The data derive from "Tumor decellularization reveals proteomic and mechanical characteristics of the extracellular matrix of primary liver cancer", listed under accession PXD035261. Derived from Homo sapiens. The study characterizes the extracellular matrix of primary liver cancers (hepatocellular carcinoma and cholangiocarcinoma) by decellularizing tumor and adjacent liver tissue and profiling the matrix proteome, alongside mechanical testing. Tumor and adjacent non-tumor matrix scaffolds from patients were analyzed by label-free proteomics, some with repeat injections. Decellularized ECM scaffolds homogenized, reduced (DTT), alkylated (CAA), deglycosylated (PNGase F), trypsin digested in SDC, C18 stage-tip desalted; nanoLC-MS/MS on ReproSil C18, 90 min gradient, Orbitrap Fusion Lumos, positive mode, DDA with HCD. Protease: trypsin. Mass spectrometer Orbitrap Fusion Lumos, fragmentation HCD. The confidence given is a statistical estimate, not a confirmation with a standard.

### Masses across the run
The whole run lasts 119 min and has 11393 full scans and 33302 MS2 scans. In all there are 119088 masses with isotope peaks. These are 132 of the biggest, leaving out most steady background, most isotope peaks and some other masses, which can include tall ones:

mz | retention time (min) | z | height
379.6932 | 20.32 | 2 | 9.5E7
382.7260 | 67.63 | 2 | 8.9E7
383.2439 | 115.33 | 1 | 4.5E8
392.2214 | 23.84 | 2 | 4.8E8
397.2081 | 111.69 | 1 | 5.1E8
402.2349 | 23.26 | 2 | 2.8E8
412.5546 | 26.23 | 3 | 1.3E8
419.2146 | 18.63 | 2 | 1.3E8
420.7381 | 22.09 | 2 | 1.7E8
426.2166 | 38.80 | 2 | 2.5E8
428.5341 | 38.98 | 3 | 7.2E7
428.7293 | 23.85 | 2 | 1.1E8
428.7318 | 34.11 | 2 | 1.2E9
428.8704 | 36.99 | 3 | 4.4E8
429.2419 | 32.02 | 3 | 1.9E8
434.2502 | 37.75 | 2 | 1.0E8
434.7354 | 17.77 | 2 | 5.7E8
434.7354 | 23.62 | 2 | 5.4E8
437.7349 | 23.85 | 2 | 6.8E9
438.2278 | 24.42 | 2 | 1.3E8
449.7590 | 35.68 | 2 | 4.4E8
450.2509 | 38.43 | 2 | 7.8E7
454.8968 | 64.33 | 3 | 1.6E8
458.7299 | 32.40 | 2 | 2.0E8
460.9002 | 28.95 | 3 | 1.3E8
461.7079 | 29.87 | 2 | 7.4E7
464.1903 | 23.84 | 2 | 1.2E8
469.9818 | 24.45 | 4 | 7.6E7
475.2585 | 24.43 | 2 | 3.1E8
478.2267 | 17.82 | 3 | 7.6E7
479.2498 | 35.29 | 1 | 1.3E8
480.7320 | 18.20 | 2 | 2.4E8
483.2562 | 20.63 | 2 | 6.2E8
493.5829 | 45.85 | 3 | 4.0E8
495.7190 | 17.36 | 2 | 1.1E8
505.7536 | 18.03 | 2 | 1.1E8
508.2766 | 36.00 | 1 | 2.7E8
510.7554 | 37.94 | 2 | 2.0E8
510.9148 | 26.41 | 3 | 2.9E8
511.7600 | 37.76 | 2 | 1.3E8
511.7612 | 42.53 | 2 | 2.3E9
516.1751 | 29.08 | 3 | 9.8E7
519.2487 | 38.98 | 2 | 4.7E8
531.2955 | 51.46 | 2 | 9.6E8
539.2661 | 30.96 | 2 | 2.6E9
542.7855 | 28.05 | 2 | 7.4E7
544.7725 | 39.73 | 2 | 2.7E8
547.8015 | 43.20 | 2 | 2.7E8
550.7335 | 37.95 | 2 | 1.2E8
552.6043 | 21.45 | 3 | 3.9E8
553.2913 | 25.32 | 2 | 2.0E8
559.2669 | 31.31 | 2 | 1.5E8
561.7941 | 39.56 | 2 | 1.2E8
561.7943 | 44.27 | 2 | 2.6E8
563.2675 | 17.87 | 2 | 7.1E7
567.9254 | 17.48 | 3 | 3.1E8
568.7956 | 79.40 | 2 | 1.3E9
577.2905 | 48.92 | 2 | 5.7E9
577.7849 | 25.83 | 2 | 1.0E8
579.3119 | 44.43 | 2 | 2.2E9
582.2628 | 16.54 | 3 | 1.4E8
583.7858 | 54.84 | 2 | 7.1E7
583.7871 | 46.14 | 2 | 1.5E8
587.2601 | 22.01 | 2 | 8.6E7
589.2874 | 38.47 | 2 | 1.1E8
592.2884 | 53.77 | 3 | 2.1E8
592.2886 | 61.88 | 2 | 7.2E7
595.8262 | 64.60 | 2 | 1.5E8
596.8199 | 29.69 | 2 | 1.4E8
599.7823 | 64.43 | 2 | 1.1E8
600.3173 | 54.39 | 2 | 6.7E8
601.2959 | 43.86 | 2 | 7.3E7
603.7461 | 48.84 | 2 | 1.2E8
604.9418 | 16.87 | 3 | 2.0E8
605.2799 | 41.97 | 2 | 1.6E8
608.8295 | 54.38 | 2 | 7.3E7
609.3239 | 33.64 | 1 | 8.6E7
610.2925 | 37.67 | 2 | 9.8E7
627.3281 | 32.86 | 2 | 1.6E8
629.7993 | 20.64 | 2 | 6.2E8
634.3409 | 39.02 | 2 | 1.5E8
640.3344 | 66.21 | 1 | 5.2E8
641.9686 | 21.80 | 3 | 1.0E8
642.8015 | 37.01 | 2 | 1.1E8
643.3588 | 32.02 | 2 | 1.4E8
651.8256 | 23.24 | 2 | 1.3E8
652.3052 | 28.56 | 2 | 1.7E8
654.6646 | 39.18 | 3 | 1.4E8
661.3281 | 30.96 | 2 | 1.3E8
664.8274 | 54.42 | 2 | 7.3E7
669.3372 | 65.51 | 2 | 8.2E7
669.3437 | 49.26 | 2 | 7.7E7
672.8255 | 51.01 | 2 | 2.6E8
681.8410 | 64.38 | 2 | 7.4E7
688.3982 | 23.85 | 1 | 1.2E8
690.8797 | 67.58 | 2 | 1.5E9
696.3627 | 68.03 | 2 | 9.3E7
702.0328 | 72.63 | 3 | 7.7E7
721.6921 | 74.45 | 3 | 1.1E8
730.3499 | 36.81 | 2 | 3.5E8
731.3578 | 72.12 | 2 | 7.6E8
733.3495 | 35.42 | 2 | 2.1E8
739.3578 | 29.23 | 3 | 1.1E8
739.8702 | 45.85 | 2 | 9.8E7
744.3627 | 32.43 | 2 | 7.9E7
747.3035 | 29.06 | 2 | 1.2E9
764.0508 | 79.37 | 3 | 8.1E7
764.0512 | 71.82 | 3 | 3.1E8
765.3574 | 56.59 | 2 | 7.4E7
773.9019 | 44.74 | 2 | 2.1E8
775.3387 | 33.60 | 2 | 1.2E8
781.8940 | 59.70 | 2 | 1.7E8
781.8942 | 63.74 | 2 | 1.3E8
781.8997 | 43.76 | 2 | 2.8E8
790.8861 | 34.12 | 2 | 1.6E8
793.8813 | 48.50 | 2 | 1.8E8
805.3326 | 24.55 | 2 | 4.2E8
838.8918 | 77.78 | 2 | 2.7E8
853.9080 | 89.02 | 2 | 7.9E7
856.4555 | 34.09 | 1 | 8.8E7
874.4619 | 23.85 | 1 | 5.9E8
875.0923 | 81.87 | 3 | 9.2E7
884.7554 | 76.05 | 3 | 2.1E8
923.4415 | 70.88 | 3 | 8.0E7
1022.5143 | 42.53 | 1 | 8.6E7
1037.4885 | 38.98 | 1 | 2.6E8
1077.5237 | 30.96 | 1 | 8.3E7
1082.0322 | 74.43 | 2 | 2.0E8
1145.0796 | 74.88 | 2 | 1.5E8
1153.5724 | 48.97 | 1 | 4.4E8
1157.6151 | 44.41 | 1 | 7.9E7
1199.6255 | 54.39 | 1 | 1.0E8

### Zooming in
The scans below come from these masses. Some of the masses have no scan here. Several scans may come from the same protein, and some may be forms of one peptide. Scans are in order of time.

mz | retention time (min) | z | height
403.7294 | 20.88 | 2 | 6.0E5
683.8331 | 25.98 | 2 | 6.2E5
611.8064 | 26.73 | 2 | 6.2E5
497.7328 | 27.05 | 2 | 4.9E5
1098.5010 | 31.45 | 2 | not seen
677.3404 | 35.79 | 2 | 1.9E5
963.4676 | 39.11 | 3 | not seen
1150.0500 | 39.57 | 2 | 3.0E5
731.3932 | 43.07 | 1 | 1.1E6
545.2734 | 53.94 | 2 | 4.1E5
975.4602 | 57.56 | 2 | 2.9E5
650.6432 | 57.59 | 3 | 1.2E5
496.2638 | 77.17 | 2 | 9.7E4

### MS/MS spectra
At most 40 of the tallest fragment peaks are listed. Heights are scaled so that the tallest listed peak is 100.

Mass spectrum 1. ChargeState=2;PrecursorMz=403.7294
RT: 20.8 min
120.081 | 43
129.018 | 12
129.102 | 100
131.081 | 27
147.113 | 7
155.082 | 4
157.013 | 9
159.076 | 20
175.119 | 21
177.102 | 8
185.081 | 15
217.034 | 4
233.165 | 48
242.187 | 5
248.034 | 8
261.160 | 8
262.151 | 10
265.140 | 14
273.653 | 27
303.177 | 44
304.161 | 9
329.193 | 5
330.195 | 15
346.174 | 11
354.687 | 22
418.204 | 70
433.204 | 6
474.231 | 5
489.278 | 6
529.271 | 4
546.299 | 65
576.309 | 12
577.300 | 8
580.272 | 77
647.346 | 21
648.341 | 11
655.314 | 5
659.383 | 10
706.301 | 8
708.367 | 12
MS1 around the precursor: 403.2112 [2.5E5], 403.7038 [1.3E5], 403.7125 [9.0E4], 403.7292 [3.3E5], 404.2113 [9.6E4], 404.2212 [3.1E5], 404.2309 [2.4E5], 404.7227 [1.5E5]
Rank 1: FLKN(+0.98)AGR [95%]
Source protein: Protein-glutamine gamma-glutamyltransferase 2 (TGM2, P21980)
Peaks accounted for: 175.119 y1+ +R | 303.177 y3+ +AG | 418.204 y4+ +N(+0.98) | 546.299 y5+ +K | 273.653 y5++ | 659.383 y6+ +L | 330.195 y6++ | 261.160 b2+ +FL | 529.271 y5-NH3+ | 265.140 y5-NH3++ | 233.165 a2+ | 242.187 LK internal | 120.081 F immonium

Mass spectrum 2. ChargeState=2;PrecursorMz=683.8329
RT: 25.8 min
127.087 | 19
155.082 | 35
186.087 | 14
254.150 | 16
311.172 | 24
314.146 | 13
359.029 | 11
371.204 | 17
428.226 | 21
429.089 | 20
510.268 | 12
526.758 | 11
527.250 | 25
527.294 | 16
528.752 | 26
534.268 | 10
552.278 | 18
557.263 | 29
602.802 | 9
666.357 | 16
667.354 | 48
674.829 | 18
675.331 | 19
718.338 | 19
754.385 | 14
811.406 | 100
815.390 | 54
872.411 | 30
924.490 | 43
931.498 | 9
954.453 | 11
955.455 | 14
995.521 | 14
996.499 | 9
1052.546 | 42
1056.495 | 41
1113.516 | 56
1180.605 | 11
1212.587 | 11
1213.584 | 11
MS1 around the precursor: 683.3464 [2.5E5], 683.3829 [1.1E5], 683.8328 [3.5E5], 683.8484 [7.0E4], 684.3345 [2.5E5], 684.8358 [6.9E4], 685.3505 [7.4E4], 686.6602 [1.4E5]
Rank 1: GPVGPSGPPGKDGTSG [99%]
Source protein: Collagen alpha-1(III) chain (COL3A1, P02461)
Peaks accounted for: 718.338 y8+ | 815.390 y9+ +P | 872.411 y10+ +G | 1056.495 y12+ +PS | 528.752 y12++ | 1113.516 y13+ +G | 557.263 y13++ | 1212.587 y14+ +V | 155.082 b2+ +GP | 254.150 b3+ +V | 311.172 b4+ +G | 552.278 b7+ +PSG | 931.498 b11+ | 602.802 b14++ +DGT | 534.268 b7-H2O+ | 127.087 a2+ | 674.829 precursor-H2O++ | 675.331 precursor-H2O++ isotope | 1213.584 y14+ isotope

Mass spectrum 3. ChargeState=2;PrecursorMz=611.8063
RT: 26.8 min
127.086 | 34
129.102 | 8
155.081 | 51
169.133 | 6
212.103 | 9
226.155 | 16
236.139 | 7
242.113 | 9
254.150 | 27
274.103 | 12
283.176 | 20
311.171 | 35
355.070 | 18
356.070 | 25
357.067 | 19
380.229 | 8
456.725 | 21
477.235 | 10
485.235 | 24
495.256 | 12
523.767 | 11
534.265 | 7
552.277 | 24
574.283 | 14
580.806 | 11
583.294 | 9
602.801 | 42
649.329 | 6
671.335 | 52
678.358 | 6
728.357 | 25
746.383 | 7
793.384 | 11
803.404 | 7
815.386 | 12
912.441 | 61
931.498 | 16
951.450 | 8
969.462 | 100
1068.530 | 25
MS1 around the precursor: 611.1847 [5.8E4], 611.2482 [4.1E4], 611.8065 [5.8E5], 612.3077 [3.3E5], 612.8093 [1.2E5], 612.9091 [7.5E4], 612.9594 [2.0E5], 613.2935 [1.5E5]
Against scan 2, this peptide measures about 144.05 Da lighter. Shared peaks include scan 2's b2+, b3+, b4+, b7+ and b11+. Moved by the same mass, divided by the ion's charge: that scan's y8+ to 574.283 (y6+ here), y9+ to 671.335 (y7+ here), y10+ to 728.357 (y8+ here), y12+ to 912.441 (y10+ here), y12++ to 456.725 (y10++ here).
Rank 1: GPVGPSGPPGKDGT [99%]
Source protein: Collagen alpha-1(III) chain (COL3A1, P02461)
Peaks accounted for: 477.235 y5+ | 574.283 y6+ +P | 671.335 y7+ +P | 728.357 y8+ +G | 815.386 y9+ +S | 912.441 y10+ +P | 456.725 y10++ | 969.462 y11+ +G | 485.235 y11++ | 1068.530 y12+ +V | 583.294 y13++ +P | 155.081 b2+ +GP | 254.150 b3+ +V | 311.171 b4+ +G | 495.256 b6+ +PS | 552.277 b7+ +G | 649.329 b8+ +P | 746.383 b9+ +P | 803.404 b10+ +G | 931.498 b11+ +K | 523.767 b12++ +D | 274.103 y3-H2O+ | 951.450 y11-H2O+ | 236.139 b3-H2O+ | 534.265 b7-H2O+ | 127.086 a2+ | 226.155 a3+ | 283.176 a4+ | 602.801 precursor-H2O++ | 242.113 GPS internal | 380.229 PPGK internal

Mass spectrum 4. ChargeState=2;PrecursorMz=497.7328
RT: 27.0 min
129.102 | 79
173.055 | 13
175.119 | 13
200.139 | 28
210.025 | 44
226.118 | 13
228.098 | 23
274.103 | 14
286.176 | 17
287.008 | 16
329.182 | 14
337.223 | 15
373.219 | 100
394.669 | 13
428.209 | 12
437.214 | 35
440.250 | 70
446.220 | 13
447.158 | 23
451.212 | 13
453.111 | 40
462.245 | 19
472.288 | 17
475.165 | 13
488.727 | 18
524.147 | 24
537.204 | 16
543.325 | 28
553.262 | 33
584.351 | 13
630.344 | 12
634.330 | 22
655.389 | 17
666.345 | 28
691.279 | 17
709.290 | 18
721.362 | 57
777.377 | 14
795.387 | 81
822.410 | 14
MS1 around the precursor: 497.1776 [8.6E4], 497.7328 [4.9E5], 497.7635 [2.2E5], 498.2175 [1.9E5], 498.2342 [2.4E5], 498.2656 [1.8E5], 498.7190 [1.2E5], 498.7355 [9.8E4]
Rank 1: DGTSGHPGPIG [99%]
Source protein: Collagen alpha-1(III) chain (COL3A1, P02461)
Peaks accounted for: 286.176 y3+ +PIG | 440.250 y5+ +PG | 634.330 y7+ +GH | 721.362 y8+ +S | 822.410 y9+ +T | 173.055 b2+ +DG | 274.103 b3+ +T | 709.290 b8+ | 537.204 b6-H2O+ | 691.279 b8-H2O+ | 394.669 b9-H2O++ | 451.212 b10-H2O++ | 488.727 precursor-H2O++

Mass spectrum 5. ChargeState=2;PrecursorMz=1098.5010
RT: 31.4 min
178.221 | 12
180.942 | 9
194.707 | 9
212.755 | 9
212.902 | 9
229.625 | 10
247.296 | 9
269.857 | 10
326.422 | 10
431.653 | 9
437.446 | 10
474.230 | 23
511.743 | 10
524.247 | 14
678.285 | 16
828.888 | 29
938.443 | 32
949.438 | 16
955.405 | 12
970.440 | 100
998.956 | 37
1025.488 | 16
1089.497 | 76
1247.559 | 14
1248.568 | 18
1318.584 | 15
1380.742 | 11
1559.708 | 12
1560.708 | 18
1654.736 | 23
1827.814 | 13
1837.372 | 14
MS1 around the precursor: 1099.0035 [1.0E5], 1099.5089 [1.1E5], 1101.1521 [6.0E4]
Rank 1: GAAGP(+15.99)P(+15.99)GPP(+15.99)GAAGTP(+15.99)GLQGM(+15.99)P(+15.99)GER [20%]; GAAGPP(+15.99)GP(+15.99)P(+15.99)GAAGTP(+15.99)GLQGM(+15.99)P(+15.99)GER [15%]; something else [65%]
Source protein: Collagen alpha-1(III) chain (COL3A1, P02461), if the peptide is right
Peaks accounted for (top candidate): 474.230 y4+ | 678.285 y6+ +GM(+15.99) | 1089.497 y10+ | 1247.559 y12+ +GT | 1318.584 y13+ +A | 1559.708 y16+ +P(+15.99)GA | 828.888 y17++ +P | 970.440 y20++ +P(+15.99)P(+15.99)G | 998.956 y21++ +G | 949.438 b12+ | 938.443 y20-CH4SO++ | 1248.568 y12+ isotope | 1560.708 y16+ isotope

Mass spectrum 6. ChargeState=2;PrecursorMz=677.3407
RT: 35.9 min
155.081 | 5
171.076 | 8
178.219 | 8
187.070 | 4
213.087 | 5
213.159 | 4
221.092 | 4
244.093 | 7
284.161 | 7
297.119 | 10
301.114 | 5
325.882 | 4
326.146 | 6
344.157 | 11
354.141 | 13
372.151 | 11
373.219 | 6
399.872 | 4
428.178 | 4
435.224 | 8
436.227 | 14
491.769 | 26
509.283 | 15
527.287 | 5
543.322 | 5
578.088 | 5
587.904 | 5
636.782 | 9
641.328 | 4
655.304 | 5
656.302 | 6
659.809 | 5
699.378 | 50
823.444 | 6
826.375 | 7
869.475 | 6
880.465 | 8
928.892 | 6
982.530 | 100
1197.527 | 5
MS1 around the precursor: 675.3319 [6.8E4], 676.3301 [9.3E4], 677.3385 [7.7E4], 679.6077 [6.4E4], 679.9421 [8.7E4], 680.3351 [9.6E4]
Rank 1: GEGGAP(+15.99)GLP(+15.99)GIAGP(+15.99)R [40%]; something else [60%]
Source protein: Collagen alpha-1(III) chain (COL3A1, P02461), if the peptide is right
Peaks accounted for: 699.378 y7+ | 869.475 y9+ +GL | 982.530 y10+ +P(+15.99) | 491.769 y10++ | 527.287 y11++ +A | 187.070 b2+ +GE | 244.093 b3+ +G | 301.114 b4+ +G | 372.151 b5+ +A | 655.304 b8+ +P(+15.99)GL | 354.141 b5-H2O+ | 344.157 a5+ | 171.076 P(+15.99)G internal | 284.161 P(+15.99)GL internal

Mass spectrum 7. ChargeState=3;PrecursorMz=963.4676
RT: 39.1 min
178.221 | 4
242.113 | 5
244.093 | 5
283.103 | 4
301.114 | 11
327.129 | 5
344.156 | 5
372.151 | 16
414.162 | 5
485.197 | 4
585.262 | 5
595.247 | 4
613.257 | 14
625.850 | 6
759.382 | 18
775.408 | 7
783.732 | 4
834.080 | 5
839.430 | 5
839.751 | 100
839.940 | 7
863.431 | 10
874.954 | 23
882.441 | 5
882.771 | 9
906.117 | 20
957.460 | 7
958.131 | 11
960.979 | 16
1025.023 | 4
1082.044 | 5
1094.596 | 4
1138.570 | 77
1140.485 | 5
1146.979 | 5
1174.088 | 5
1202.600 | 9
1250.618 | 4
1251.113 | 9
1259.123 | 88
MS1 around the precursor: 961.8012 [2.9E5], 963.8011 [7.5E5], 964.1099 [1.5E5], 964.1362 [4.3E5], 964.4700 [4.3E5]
Rank 1: GDAGAP(+15.99)GAP(+15.99)GGKGDAGAP(+15.99)GERGPP(+15.99)GLAGAP(+15.99)GLR [35%]; something else [65%]
Source protein: Collagen alpha-1(III) chain (COL3A1, P02461), if the peptide is right
Peaks accounted for: 1094.596 y12+ | 625.850 y13++ +R | 775.408 y16++ +P(+15.99)GE | 839.430 y18++ +GA | 874.954 y19++ +A | 960.979 y21++ +GD | 1025.023 y22++ +K | 1082.044 y24++ +GG | 1138.570 y25++ +P(+15.99) | 1174.088 y26++ +A | 1202.600 y27++ +G | 1259.123 y28++ +P(+15.99) | 882.441 y30+++ +GA | 906.117 y31+++ +A | 244.093 b3+ +GDA | 301.114 b4+ +G | 372.151 b5+ +A | 485.197 b6+ +P(+15.99) | 613.257 b8+ +GA | 1140.485 b14+ | 1250.618 y28-NH3++ | 283.103 b4-H2O+ | 595.247 b8-H2O+ | 344.156 a5+ | 585.262 a8+ | 957.460 precursor-H2O+++ | 242.113 GAP(+15.99) internal | 882.771 y30+++ isotope | 1251.113 y28-NH3++ isotope

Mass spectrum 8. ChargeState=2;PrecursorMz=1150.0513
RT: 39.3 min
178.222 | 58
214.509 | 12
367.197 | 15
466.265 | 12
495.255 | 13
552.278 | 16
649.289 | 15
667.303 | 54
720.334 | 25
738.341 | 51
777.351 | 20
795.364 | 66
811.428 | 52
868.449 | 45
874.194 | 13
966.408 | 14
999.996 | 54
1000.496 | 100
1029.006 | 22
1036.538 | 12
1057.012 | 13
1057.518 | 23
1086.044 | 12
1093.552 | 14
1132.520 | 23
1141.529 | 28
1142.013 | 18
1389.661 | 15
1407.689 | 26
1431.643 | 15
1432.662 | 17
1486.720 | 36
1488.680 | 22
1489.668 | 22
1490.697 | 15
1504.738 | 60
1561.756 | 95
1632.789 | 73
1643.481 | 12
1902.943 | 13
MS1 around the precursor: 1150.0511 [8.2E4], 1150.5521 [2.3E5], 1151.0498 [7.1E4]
Rank 1: GEGGPP(+15.99)GVAGPP(+15.99)GGSGPAGP(+15.99)P(+15.99)GPQGVK [20%]; GEGGPP(+15.99)GVAGPP(+15.99)GGSGPAGPP(+15.99)GP(+15.99)QGVK [20%]; something else [60%]
Source protein: Collagen alpha-1(III) chain (COL3A1, P02461), if the peptide is right
Peaks accounted for (top candidate): 811.428 y8+ | 868.449 y9+ +G | 1036.538 y11+ +PA | 1093.552 y12+ +G | 1407.689 y16+ | 1504.738 y17+ +P | 1561.756 y18+ +G | 1632.789 y19+ +A | 999.996 y23++ | 1057.012 y25++ +GG | 667.303 b8+ | 738.341 b9+ +A | 795.364 b10+ +G | 1431.643 b18+ | 1488.680 b19+ +G | 1389.661 y16-H2O+ | 1486.720 y17-H2O+ | 649.289 b8-H2O+ | 720.334 b9-H2O+ | 777.351 b10-H2O+ | 1141.529 precursor-NH3++ | 367.197 PP(+15.99)GV internal | 495.255 PP(+15.99)GVAG internal | 552.278 P(+15.99)GPQGV internal | 1000.496 y23++ isotope | 1057.518 y25++ isotope

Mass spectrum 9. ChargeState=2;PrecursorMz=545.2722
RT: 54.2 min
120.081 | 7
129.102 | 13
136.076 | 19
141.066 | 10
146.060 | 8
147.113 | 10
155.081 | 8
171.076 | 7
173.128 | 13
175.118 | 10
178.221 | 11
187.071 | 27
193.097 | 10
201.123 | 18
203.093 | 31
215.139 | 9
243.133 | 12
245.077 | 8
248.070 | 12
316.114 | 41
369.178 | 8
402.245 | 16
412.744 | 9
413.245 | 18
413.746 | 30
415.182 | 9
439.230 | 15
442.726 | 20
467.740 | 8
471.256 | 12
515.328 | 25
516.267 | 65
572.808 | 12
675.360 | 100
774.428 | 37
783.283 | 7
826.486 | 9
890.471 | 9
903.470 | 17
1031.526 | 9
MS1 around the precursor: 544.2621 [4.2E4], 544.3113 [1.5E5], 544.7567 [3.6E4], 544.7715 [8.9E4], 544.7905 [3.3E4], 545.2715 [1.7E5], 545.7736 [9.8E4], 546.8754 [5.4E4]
Rank 1: ADQ(+0.98)VC(+57.02)INLR [99%]
Source protein: EGF-containing fibulin-like extracellular matrix protein 1 (EFEMP1, Q12805)
Peaks accounted for: 175.118 y1+ +R | 402.245 y3+ +NL | 515.328 y4+ +I | 675.360 y5+ +C(+57.02) | 774.428 y6+ +V | 903.470 y7+ +Q(+0.98) | 187.071 b2+ +AD | 316.114 b3+ +Q(+0.98) | 415.182 b4+ +V

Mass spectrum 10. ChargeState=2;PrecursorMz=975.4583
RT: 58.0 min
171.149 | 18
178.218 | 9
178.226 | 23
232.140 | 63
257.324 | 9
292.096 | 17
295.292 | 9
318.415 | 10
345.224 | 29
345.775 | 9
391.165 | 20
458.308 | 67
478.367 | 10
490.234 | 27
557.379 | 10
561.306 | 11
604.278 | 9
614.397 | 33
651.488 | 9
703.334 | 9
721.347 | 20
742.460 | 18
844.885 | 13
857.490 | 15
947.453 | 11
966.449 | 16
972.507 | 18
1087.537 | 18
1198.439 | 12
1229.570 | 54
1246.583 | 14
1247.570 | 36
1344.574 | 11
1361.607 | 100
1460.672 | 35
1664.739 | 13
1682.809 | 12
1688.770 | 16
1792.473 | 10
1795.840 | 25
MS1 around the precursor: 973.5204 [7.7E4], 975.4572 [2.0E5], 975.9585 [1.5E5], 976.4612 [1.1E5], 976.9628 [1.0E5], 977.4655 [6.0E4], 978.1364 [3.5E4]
Rank 1: VVSGM(+15.99)VNC(+57.02)N(+0.98)DDQGVLLGR [99%]
Source protein: Protein-glutamine gamma-glutamyltransferase 2 (TGM2, P21980)
Peaks accounted for: 232.140 y2+ +GR | 345.224 y3+ +L | 458.308 y4+ +L | 557.379 y5+ +V | 614.397 y6+ +G | 742.460 y7+ +Q | 857.490 y8+ +D | 972.507 y9+ +D | 1087.537 y10+ +N(+0.98) | 1247.570 y11+ +C(+57.02) | 1361.607 y12+ +N | 1460.672 y13+ +V | 1664.739 y15+ +GM(+15.99) | 490.234 b5+ | 703.334 b7+ +VN | 1229.570 y11-H2O+ | 1344.574 y12-NH3+ | 171.149 a2+ | 966.449 precursor-H2O++ | 292.096 SGM(+15.99) internal | 391.165 VSGM(+15.99) internal

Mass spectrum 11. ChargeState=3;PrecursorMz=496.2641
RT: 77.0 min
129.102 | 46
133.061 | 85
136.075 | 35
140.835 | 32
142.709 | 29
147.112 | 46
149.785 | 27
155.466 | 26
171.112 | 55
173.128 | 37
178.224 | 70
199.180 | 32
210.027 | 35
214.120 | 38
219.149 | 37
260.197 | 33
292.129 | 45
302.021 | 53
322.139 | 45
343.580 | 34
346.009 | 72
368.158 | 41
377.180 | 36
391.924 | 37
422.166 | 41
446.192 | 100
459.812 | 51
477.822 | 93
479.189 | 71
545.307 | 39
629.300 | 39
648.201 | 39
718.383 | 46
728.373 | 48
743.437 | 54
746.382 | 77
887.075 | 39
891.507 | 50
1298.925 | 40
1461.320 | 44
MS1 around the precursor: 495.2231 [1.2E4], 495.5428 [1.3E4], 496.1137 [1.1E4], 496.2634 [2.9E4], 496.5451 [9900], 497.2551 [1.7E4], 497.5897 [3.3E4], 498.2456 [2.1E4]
Rank 1: not identified

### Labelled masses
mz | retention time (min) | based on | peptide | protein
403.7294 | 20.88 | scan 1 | FLKN(+0.98)AGR | TGM2
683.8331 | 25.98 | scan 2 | GPVGPSGPPGKDGTSG | COL3A1
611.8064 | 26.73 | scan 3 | GPVGPSGPPGKDGT | COL3A1
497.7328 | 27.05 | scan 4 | DGTSGHPGPIG | COL3A1
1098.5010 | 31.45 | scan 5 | GAAGP(+15.99)P(+15.99)GPP(+15.99)GAAGTP(+15.99)GLQGM(+15.99)P(+15.99)GER (only a guess) | COL3A1, if the peptide is right
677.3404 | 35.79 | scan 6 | GEGGAP(+15.99)GLP(+15.99)GIAGP(+15.99)R (only a guess) | COL3A1, if the peptide is right
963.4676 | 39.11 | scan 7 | GDAGAP(+15.99)GAP(+15.99)GGKGDAGAP(+15.99)GERGPP(+15.99)GLAGAP(+15.99)GLR (only a guess) | COL3A1, if the peptide is right
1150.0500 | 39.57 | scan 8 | GEGGPP(+15.99)GVAGPP(+15.99)GGSGPAGP(+15.99)P(+15.99)GPQGVK (only a guess) | COL3A1, if the peptide is right
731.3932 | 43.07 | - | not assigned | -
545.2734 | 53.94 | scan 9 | ADQ(+0.98)VC(+57.02)INLR | EFEMP1
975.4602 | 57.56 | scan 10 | VVSGM(+15.99)VNC(+57.02)N(+0.98)DDQGVLLGR | TGM2
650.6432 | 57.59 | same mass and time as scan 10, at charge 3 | VVSGM(+15.99)VNC(+57.02)N(+0.98)DDQGVLLGR | TGM2
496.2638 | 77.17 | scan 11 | not assigned | -

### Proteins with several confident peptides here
- Scans 1 and 10: 2 peptides of Protein-glutamine gamma-glutamyltransferase 2 (TGM2, P21980). These scans cover residues 203-209 and 223-240 of its 687 residues.
- Scans 2, 3 and 4: 3 peptides of Collagen alpha-1(III) chain (COL3A1, P02461). These scans cover residues 1140-1161 of its 1466 residues. Scans 5, 6, 7 and 8 may belong here too.